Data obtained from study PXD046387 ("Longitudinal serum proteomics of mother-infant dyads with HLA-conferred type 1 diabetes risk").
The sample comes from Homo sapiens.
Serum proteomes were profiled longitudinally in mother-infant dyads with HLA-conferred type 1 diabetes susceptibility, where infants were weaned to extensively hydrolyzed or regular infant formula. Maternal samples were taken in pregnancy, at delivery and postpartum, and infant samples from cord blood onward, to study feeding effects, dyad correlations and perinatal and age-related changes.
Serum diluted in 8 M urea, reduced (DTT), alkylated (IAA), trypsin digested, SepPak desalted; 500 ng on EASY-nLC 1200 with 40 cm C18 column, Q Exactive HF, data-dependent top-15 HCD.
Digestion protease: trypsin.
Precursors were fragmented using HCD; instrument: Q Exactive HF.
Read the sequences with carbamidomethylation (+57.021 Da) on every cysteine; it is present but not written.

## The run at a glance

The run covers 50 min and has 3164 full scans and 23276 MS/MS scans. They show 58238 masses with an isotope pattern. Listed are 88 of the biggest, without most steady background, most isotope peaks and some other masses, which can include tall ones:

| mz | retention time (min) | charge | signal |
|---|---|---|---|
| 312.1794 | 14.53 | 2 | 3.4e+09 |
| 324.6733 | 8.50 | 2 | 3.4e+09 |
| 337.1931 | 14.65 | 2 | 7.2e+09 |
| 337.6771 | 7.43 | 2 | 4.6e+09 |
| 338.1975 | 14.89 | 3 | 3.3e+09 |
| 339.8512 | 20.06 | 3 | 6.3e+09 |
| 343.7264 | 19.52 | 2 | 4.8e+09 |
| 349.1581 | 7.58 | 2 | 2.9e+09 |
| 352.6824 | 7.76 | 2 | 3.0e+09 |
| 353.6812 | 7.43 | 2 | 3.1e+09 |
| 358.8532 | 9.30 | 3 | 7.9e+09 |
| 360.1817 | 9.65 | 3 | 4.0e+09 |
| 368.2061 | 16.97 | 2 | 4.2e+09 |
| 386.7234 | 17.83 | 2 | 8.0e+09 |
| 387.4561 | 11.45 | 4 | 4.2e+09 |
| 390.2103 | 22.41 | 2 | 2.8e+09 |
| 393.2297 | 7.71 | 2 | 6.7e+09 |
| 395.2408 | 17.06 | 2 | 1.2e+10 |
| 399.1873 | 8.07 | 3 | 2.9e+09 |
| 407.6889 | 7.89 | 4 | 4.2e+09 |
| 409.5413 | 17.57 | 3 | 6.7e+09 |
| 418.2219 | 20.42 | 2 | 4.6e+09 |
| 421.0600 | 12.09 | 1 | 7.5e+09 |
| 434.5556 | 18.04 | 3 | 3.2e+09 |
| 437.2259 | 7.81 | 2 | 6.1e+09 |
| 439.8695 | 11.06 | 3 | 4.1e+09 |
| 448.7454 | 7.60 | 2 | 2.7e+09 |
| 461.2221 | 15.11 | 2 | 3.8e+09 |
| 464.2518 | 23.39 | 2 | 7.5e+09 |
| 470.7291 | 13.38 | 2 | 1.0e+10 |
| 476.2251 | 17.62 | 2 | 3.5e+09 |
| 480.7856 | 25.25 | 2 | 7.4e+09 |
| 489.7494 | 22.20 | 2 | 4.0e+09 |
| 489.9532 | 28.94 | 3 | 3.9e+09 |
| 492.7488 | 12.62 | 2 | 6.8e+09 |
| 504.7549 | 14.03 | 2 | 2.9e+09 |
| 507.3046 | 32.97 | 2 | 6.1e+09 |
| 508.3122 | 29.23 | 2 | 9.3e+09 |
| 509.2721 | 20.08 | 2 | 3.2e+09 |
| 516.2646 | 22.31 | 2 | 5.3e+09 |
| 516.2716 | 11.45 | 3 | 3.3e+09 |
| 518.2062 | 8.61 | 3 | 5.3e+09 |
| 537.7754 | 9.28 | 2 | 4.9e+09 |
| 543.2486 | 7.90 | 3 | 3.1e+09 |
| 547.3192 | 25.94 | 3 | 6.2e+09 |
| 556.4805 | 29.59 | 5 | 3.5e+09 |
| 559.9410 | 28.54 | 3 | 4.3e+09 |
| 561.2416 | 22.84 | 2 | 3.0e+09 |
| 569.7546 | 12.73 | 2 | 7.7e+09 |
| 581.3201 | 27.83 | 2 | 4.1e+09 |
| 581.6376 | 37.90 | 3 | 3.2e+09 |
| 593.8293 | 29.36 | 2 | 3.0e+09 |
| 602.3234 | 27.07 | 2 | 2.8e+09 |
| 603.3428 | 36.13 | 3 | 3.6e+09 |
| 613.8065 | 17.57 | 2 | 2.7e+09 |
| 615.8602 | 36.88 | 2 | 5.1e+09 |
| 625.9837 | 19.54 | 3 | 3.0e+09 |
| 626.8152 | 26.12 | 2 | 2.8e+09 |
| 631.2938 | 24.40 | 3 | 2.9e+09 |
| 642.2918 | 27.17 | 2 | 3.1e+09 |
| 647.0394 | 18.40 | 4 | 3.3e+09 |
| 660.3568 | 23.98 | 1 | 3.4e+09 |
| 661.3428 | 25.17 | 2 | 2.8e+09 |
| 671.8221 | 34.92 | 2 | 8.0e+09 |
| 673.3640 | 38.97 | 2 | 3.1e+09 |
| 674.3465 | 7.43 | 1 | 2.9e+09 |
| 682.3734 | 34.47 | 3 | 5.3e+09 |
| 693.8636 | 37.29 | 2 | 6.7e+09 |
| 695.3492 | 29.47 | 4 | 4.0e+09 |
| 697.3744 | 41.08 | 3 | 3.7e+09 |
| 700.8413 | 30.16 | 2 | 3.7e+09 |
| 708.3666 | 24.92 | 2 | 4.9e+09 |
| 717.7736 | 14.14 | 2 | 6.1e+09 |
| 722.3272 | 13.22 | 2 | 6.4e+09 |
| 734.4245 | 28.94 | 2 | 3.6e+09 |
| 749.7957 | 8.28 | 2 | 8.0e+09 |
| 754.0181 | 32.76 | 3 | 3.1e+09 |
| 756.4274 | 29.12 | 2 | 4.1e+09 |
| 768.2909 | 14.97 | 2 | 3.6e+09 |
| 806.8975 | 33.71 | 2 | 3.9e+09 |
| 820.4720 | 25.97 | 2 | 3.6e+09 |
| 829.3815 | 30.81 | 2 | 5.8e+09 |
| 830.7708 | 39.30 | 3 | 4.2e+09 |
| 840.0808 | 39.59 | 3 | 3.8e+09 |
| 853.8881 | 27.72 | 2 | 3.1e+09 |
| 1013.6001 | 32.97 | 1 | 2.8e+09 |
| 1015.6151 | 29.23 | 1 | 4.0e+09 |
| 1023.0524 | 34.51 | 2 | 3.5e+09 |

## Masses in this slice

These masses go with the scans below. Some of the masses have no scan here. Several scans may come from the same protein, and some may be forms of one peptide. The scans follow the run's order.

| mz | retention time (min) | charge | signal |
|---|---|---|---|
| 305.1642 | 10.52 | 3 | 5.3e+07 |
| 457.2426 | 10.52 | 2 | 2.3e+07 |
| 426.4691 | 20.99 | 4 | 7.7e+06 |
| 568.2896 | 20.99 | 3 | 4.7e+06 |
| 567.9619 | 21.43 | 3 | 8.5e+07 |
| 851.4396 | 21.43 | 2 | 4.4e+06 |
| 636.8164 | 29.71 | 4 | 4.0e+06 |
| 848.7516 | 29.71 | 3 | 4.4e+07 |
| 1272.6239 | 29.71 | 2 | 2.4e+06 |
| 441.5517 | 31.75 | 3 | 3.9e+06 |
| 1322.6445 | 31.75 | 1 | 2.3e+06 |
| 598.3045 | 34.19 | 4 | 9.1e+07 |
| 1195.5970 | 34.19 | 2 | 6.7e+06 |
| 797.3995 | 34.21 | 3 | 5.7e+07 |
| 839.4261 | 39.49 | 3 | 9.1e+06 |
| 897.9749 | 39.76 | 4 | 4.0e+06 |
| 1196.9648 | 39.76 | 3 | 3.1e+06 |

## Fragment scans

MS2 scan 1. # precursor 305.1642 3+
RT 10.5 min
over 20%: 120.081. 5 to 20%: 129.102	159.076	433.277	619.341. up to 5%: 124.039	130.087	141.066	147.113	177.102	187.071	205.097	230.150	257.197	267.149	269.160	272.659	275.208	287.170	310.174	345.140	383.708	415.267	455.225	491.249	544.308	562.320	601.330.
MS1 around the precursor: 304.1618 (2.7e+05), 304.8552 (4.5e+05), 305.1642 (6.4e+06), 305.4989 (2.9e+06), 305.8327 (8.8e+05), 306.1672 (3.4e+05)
Assignments:
F immonium	120.081
y1-H2O	129.102
y1-NH3	130.087
int GT-H2O	141.066
y1	147.113
int GT	159.076
int FG-CO	177.102
int GE	187.071
int FG	205.097
int TK	230.150
y2-H2O	257.197
a2	267.149
int GTK-H2O	269.160
y5-H2O²⁺	272.659
y2	275.208
int GTK	287.170
y6²⁺	310.174
int GEGT	345.140
y7²⁺	383.708
y4-H2O	415.267
y4	433.277
y5-H2O	544.308
y5	562.320
y6-H2O	601.330
y6	619.341
What it could be:
* FFGEGTKK (near certain)
Protein: Apolipoprotein B-100 (APOB, P04114)

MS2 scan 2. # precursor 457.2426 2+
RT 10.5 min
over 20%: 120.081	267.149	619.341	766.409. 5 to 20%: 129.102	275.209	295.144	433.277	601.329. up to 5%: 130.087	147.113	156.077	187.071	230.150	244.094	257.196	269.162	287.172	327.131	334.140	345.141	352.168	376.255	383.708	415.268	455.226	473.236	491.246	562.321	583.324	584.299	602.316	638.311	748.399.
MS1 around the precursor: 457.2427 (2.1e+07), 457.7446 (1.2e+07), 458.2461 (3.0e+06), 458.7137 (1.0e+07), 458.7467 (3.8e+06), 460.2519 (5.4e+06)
The same neutral mass as scan 1, in a different charge state and at about the same time. The peaks in common include that scan's y1, y2, y4, y5, y6 and y7²⁺.
Assignments:
F immonium	120.081
y1-H2O	129.102
y1-NH3	130.087
y1	147.113
int GE	187.071
int TK	230.150
int GEG	244.094
y2-H2O	257.196
a2	267.149
int GTK-H2O	269.162
y2	275.209
int GTK	287.172
b2	295.144
int FGE	334.140
int GEGT	345.141
b3	352.168
y3	376.255
y7²⁺	383.708
y4-H2O	415.268
y4	433.277
y5	562.321
y6-H2O	601.329
y6-NH3	602.316
y6	619.341
y7-H2O	748.399
y7	766.409
What it could be:
* FFGEGTKK (near certain)
Protein: Apolipoprotein B-100 (APOB, P04114)

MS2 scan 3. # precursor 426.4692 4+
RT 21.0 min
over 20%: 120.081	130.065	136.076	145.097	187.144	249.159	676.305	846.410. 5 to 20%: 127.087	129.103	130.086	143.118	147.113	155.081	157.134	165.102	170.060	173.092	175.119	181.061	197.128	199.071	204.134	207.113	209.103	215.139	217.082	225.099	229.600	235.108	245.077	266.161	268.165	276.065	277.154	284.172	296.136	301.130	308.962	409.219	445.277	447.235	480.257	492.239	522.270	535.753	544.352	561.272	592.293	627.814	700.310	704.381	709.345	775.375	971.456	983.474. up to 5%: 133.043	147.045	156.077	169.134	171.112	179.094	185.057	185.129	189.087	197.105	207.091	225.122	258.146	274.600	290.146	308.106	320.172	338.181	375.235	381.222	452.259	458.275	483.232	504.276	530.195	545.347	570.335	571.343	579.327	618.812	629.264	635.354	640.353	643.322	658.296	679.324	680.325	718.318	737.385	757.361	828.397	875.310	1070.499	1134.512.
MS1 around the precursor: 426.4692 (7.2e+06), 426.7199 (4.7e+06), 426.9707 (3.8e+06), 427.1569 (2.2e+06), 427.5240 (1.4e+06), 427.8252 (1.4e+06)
Assignments:
y1-H2O	129.103
y1-NH3	130.086
Y immonium	136.076
a2	145.097
y1	147.113
b2-H2O	155.081
b2	173.092
y2-H2O	266.161
b3-H2O	268.165
y2	284.172
int SHA	296.136
int LSH-H2O	320.172
int LSH	338.181
int ALSH	409.219
y3	447.235
y8²⁺	492.239
int N(deam)NYH	530.195
y9²⁺	535.753
y4	561.272
y10²⁺	592.293
y11-H2O²⁺	618.812
y11²⁺	627.814
y5	676.305
y12²⁺	709.345
y6	775.375
y7	846.410
y8	983.474
y9	1070.499
What it could be:
* ATLYALSHAVN(deam)NYHK (very likely)
* ATLYALSHAVNN(deam)YHK (long shot)
Protein: Apolipoprotein B-100 (APOB, P04114)

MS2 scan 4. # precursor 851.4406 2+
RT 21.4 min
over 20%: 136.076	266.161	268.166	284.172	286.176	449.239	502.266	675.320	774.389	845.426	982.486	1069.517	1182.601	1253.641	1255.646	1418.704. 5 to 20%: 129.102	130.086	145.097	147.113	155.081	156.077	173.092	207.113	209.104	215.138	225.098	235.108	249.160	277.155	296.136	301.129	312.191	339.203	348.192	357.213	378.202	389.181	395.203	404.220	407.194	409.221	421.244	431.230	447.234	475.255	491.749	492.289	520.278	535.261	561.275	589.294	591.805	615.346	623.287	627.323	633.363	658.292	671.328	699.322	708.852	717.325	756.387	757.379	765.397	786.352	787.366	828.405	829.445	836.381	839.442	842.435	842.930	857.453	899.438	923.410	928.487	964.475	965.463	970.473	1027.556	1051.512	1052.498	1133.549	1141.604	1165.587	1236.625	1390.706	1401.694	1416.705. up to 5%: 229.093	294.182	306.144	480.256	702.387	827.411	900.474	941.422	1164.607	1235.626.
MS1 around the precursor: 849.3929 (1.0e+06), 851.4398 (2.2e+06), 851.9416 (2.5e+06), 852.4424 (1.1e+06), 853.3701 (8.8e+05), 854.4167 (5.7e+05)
Against scan 3, the neutral mass is about 0.98 Da lighter. The peaks in common include scan 3's b2, y1, y2, y3 and y4. Moved by the same mass, divided by the ion's charge: scan 3's y5 to 675.320, y6 to 774.389, y7 to 845.426, y8 to 982.486, y8²⁺ to 491.749.
Assignments:
y1-H2O	129.102
y1-NH3	130.086
Y immonium	136.076
a2	145.097
y1	147.113
b2-H2O	155.081
b2	173.092
int YA-CO	207.113
int HA	209.104
int TL	215.138
int SH	225.098
int NN	229.093
int YA	235.108
int LY-CO	249.160
y2-H2O	266.161
b3-H2O	268.166
int LY	277.155
y2	284.172
b3	286.176
int SHA	296.136
int YH	301.129
int LYA	348.192
int TLY	378.202
int SHAV	395.203
int ALSH	409.221
a4	421.244
b4-H2O	431.230
y3	447.234
b4	449.239
y8²⁺	491.749
b5-H2O	502.266
b5	520.278
y9²⁺	535.261
y4	561.275
y10²⁺	591.805
b6-H2O	615.346
y11²⁺	627.323
b6	633.363
y5-NH3	658.292
y5	675.320
b7-H2O	702.387
y12²⁺	708.852
y13-H2O²⁺	756.387
y13²⁺	765.397
y6	774.389
y7-NH3	828.405
b8-H2O	839.442
prec-H2O²⁺	842.435
prec-NH3²⁺	842.930
y7	845.426
b8	857.453
b9	928.487
y8-NH3	965.463
y8	982.486
b10	1027.556
y9-H2O	1051.512
y9-NH3	1052.498
y9	1069.517
b11	1141.604
y10	1182.601
y11-H2O	1235.626
y11	1253.641
b12	1255.646
a13	1390.706
y12	1416.705
b13	1418.704
What it could be:
* ATLYALSHAVNNYHK (near certain)
Protein: Apolipoprotein B-100 (APOB, P04114)

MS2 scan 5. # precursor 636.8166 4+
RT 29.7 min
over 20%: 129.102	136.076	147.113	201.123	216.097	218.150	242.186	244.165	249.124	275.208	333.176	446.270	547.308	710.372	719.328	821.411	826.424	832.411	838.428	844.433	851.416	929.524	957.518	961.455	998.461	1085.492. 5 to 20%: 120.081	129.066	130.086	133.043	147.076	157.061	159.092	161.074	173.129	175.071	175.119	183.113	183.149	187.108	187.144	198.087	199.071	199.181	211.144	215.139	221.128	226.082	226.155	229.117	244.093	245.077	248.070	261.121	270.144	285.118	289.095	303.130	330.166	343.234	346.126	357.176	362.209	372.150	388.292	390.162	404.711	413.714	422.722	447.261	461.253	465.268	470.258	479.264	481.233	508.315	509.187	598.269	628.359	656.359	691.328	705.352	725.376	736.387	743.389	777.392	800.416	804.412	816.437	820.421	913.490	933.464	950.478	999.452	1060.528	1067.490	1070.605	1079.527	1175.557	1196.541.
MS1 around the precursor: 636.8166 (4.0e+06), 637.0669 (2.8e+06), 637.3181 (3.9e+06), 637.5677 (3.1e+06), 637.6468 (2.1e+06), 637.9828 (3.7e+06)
Assignments:
y1-H2O	129.102
y1-NH3	130.086
C(cam) immonium	133.043
Y immonium	136.076
int SS-CO	147.076
y1	147.113
int SS-H2O	157.061
a2	161.074
int SS	175.071
int PL-CO	183.149
int TL-CO	187.144
int SQ-H2O	198.087
y2-NH3	201.123
int PL	211.144
int TL	215.139
int SQ	216.097
y2	218.150
int LD	229.117
int SC	248.070
int SSQ-H2O	285.118
int CQ	289.095
int SSQ	303.130
int TLD	330.166
y3	333.176
int SSSQ	390.162
b8-H2O²⁺	413.714
b8²⁺	422.722
b9-H2O²⁺	470.258
b9²⁺	479.264
y5	547.308
y10-H2O²⁺	598.269
a6	628.359
b6	656.359
y6	710.372
b7-H2O	725.376
b7	743.389
a8	816.437
y7-H2O	820.421
y7-NH3	821.411
b8-H2O	826.424
y7	838.428
b8	844.433
a9	929.524
b9	957.518
y8	998.461
y9-H2O	1067.490
b10	1070.605
y9	1085.492
What it could be:
* GMTRPLSTLISSSQSCQYTLDAK (near certain)
Protein: Apolipoprotein B-100 (APOB, P04114)

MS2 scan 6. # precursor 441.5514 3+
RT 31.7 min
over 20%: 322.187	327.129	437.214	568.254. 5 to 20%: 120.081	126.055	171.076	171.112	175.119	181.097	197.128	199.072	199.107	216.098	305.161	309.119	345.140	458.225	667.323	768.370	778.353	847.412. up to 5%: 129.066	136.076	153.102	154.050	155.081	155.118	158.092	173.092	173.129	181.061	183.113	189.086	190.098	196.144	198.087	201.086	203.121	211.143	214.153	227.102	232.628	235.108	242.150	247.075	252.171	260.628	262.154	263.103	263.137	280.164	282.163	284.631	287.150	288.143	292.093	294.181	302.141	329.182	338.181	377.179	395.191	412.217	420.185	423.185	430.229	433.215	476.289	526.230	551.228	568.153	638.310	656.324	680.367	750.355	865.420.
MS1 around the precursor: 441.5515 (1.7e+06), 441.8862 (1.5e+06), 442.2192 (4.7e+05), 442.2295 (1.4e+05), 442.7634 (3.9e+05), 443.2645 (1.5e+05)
Assignments:
F immonium	120.081
y1-NH3	158.092
int PT-CO	171.112
y1	175.119
int PT-H2O	181.097
a2	189.086
int SQ-H2O	198.087
b2-H2O	199.072
int PT	199.107
int LP	211.143
int QL-CO	214.153
int SQ	216.098
int DF-CO	235.108
int QL	242.150
int MD	247.075
int DF	263.103
y4²⁺	284.631
y2-NH3	305.161
y2	322.187
b3-H2O	327.129
int SQL	329.182
b3	345.140
y3-NH3	420.185
a4	430.229
y7²⁺	433.215
y3	437.214
b4	458.225
y4-NH3	551.228
y4	568.254
b6-H2O	638.310
b6	656.324
y5	667.323
y6-H2O	750.355
y6	768.370
y7-H2O	847.412
y7	865.420
What it could be:
* ESQLPTVMDFR (near certain)
Protein: Apolipoprotein B-100 (APOB, P04114)

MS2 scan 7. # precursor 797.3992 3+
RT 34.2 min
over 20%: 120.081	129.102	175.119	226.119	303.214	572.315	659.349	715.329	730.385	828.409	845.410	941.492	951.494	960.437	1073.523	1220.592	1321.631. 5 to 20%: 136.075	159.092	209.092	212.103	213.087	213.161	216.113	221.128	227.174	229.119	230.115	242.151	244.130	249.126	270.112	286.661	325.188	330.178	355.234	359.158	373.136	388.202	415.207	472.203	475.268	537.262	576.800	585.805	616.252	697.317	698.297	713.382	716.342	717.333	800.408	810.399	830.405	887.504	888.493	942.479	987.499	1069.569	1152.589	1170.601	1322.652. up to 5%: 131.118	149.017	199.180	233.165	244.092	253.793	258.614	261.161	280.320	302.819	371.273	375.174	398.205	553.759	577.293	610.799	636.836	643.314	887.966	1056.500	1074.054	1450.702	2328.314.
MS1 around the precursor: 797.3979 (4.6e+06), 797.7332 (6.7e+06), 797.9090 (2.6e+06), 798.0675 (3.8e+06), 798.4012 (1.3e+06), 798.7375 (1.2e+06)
Assignments:
F immonium	120.081
y1	175.119
int LL-CO	199.180
int QT-H2O	212.103
int VL	213.161
int TF-CO	221.128
b2-H2O	226.119
int LL	227.174
int EV	229.119
int QT	230.115
int FL-CO	233.165
int LQ	242.151
int DQ	244.092
b2	244.130
int TF	249.126
int FL	261.161
y5²⁺	286.661
y2	303.214
y6²⁺	330.178
int LLQ	355.234
b3	359.158
int DQE	373.136
int PGDK	398.205
y9-NH3²⁺	472.203
y4	475.268
y10²⁺	537.262
y5	572.315
b10-H2O²⁺	576.800
b10-NH3²⁺	577.293
b10²⁺	585.805
y11²⁺	610.799
b5	616.252
y6	659.349
b6-H2O	697.317
b6-NH3	698.297
b6	715.329
y13-H2O²⁺	716.342
y7	730.385
b7-H2O	810.399
b7	828.409
y8	845.410
y16²⁺	887.966
b8	941.492
y9	960.437
y10-NH3	1056.500
y10	1073.523
b10-H2O	1152.589
b10	1170.601
y11	1220.592
y12	1321.631
What it could be:
* DKDQEVLLQTFLDDASPGDKR (near certain)
Protein: Apolipoprotein B-100 (APOB, P04114)

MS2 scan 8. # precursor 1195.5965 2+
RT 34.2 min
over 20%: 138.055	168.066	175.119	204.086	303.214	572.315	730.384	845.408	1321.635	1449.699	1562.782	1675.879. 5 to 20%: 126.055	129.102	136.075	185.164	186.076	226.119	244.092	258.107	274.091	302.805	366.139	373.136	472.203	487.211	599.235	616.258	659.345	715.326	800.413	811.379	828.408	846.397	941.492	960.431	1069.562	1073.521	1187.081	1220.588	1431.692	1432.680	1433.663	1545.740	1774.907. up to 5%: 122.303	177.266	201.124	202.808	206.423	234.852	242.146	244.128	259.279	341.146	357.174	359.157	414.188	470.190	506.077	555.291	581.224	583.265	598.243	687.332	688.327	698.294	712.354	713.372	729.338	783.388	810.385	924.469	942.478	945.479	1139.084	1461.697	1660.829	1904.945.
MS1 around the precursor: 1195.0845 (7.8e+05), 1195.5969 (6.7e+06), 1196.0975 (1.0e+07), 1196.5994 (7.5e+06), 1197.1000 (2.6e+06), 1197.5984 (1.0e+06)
The same neutral mass as scan 7, at another charge and at about the same time. The peaks in common include that scan's y5, y6, y7, y8, y9, y10, y11 and y12.
Assignments:
y1	175.119
b2-H2O	226.119
int DQ	244.092
b2	244.128
int QE	258.107
y2	303.214
b3-H2O	341.146
int QEV	357.174
b3	359.157
int DQE	373.136
b4-NH3	470.190
int DQEV	472.203
b4	487.211
y5-NH3	555.291
y5	572.315
b5-H2O	598.243
b5-NH3	599.235
b5	616.258
y6	659.345
a6	687.332
b6-NH3	698.294
b6	715.326
y7	730.384
a7	800.413
b7-NH3	811.379
b7	828.408
y8	845.408
b8-NH3	924.469
b8	941.492
y9	960.431
b9	1069.562
y10	1073.521
prec-NH3²⁺	1187.081
y11	1220.588
y12	1321.635
y13-H2O	1431.692
y13-NH3	1432.680
y13	1449.699
y14-NH3	1545.740
y14	1562.782
y15	1675.879
y16	1774.907
What it could be:
* DKDQEVLLQTFLDDASPGDKR (near certain)
Protein: Apolipoprotein B-100 (APOB, P04114)

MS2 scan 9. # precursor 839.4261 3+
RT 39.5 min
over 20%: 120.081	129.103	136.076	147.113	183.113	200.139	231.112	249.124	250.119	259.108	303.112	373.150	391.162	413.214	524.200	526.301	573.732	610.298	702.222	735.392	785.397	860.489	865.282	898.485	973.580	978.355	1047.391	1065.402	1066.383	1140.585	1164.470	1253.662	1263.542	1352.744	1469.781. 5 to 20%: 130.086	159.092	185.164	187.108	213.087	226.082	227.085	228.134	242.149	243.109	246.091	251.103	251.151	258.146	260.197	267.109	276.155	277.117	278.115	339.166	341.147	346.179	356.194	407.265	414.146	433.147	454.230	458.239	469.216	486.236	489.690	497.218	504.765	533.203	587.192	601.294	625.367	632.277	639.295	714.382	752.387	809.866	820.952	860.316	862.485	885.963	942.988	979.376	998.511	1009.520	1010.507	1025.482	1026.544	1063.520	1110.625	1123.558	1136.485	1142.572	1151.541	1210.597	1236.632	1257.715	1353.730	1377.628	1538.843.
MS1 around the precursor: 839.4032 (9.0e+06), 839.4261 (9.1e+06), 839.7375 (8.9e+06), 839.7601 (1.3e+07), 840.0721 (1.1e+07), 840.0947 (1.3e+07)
Assignments:
F immonium	120.081
y1-H2O	129.103
y1-NH3	130.086
y1	147.113
a2	249.124
b2-H2O	259.108
y2	260.197
b2	277.117
int NMG	303.112
int PEN	341.147
int NLQ	356.194
b3-H2O	373.150
b3	391.162
y3	407.265
int IPEN	454.230
b4-H2O	486.236
int PDFH	497.218
int PENLF	601.294
int PDFHI	610.298
int PENLFL	714.382
y12²⁺	735.392
y7	860.489
y15²⁺	885.963
y16²⁺	942.988
y8	973.580
y17-NH3²⁺	998.511
y9	1110.625
y10	1257.715
y12	1469.781
What it could be:
* EFNLQNMGLPDFHIPENLFLK (near certain)
Protein: Apolipoprotein B-100 (APOB, P04114)
Another precursor seems to contribute: MPCAEDYLSVVLNQLCVLHEK [z=3] - y2 276.155, y3 413.214, y4 526.301, y5 625.367, y6 785.397, y7 898.485, y8 1026.544, y9 1140.585, y10 1253.662, y11 1352.744, y13 1538.843

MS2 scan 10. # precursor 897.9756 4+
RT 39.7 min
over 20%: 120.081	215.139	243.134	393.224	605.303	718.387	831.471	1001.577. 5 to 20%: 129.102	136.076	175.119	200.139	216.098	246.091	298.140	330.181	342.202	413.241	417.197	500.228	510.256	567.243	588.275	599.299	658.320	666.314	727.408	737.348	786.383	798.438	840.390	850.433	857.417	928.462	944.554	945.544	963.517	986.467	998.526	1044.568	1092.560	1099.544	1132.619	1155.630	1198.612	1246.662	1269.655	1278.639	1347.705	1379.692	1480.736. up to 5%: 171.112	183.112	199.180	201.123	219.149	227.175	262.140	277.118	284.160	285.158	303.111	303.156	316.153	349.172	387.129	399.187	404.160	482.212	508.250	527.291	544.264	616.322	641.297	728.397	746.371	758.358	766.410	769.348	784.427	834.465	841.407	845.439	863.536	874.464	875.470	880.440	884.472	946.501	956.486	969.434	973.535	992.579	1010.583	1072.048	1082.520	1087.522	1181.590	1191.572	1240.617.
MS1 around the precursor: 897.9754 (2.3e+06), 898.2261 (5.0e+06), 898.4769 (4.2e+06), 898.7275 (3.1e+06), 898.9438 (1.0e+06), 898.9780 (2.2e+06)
Assignments:
F immonium	120.081
int VA	171.112
y1	175.119
int VT-H2O	183.112
int II-CO	199.180
int AK	200.139
int VT	201.123
a2	215.139
int TN	216.098
int II	227.175
b2	243.134
int NM	246.091
int EF	277.118
int PSV	284.160
int VAN	285.158
int NMG	303.111
y5²⁺	303.156
b3	342.202
y3	393.224
int TNMG	404.160
b4	413.241
y4	508.250
b5-NH3	510.256
y5-NH3	588.275
int PSVSVE	599.299
y5	605.303
b6-NH3	641.297
b6	658.320
y6	718.387
b7-NH3	769.348
b7	786.383
y7	831.471
b8-NH3	840.390
b8	857.417
b17-H2O²⁺	875.470
b17²⁺	884.472
y8	944.554
b9-NH3	969.434
b9	986.467
b19²⁺	998.526
y9	1001.577
b20²⁺	1072.048
b10-NH3	1082.520
b10	1099.544
y10	1132.619
b11-NH3	1181.590
b11	1198.612
y11	1246.662
b12	1269.655
y12	1347.705
What it could be:
* LEVANMQAELVAKPSVSVEFVTNMGIIIPDFAR (near certain)
Protein: Apolipoprotein B-100 (APOB, P04114)
Another precursor seems to contribute: DSITTWEILAVSMSDK [z=2] - y2 262.140, y3 349.172, b4 417.197, y5 567.243, y6 666.314, y7 737.348, y8 850.433, y9 963.517, y10 1092.560, y11 1278.639, y12 1379.692, y13 1480.736

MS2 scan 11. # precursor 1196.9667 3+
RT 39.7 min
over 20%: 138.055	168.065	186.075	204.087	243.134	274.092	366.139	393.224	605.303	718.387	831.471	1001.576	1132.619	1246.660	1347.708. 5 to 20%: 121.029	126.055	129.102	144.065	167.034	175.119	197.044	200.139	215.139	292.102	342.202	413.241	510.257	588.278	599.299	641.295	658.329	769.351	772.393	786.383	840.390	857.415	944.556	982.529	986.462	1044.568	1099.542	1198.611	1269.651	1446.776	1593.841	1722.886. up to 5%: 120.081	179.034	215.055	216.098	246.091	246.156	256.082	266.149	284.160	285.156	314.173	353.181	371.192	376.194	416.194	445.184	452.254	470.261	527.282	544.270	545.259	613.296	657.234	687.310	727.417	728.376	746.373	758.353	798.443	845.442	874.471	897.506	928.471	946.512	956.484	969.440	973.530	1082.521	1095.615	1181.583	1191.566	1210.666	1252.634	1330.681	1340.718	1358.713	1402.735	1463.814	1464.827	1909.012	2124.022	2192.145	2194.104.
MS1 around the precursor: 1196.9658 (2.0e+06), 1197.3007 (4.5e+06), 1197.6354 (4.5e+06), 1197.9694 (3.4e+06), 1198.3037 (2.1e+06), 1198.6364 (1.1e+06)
The same neutral mass as scan 10, at another charge and at about the same time. Shared peaks include that scan's y5, y6, y7, y8, y9, y10, y11 and y12.
Assignments:
F immonium	120.081
y1	175.119
int AK	200.139
a2	215.139
int TN	216.098
b2	243.134
int NM	246.091
y2	246.156
int PSV-H2O	266.149
int PSV	284.160
int VAN	285.156
int AEL	314.173
b3	342.202
int PSVS	371.192
y3-NH3	376.194
y3	393.224
b4	413.241
int VANM	416.194
int ANMQ	445.184
int PSVSV	470.261
b5-NH3	510.257
b5	527.282
y5-NH3	588.278
int PSVSVE	599.299
y5	605.303
b6-NH3	641.295
y6	718.387
b7-NH3	769.351
b7	786.383
y7	831.471
b8-NH3	840.390
b8	857.415
y8	944.556
b9-NH3	969.440
b9	986.462
y9	1001.576
b10-NH3	1082.521
b10	1099.542
y10	1132.619
b11-NH3	1181.583
b11	1198.611
y11	1246.660
b12-NH3	1252.634
b12	1269.651
y12-NH3	1330.681
y12	1347.708
y13	1446.776
y14	1593.841
y15	1722.886
y20	2192.145
What it could be:
* LEVANMQAELVAKPSVSVEFVTNMGIIIPDFAR (near certain)
Protein: Apolipoprotein B-100 (APOB, P04114)

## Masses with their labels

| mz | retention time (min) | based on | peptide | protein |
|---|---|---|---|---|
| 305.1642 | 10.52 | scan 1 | FFGEGTKK | APOB |
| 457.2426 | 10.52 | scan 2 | FFGEGTKK | APOB |
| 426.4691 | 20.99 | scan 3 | ATLYALSHAVN(deam)NYHK (site uncertain) | APOB |
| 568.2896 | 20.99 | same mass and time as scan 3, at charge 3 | ATLYALSHAVN(deam)NYHK (site uncertain) | APOB |
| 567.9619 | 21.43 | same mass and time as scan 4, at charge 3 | ATLYALSHAVNNYHK | APOB |
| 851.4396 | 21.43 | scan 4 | ATLYALSHAVNNYHK | APOB |
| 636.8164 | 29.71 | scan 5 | GMTRPLSTLISSSQSCQYTLDAK | APOB |
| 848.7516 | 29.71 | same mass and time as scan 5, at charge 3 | GMTRPLSTLISSSQSCQYTLDAK | APOB |
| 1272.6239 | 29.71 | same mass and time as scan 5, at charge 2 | GMTRPLSTLISSSQSCQYTLDAK | APOB |
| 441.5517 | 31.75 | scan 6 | ESQLPTVMDFR | APOB |
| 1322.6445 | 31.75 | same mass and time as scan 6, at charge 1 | ESQLPTVMDFR | APOB |
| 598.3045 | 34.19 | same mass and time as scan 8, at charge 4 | DKDQEVLLQTFLDDASPGDKR | APOB |
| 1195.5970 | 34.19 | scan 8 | DKDQEVLLQTFLDDASPGDKR | APOB |
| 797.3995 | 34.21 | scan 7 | DKDQEVLLQTFLDDASPGDKR | APOB |
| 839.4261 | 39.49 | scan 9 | EFNLQNMGLPDFHIPENLFLK | APOB |
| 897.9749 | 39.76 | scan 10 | LEVANMQAELVAKPSVSVEFVTNMGIIIPDFAR | APOB |
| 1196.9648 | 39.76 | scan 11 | LEVANMQAELVAKPSVSVEFVTNMGIIIPDFAR | APOB |

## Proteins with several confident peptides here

- Scans 1, 2, 3, 4, 5, 6, 7, 8, 9, 10 and 11: 7 peptides of Apolipoprotein B-100 (APOB, P04114). These scans cover residues 230-252, 298-305, 440-454, 538-558, 621-631, 864-896 and 1260-1280 of its 4563 residues.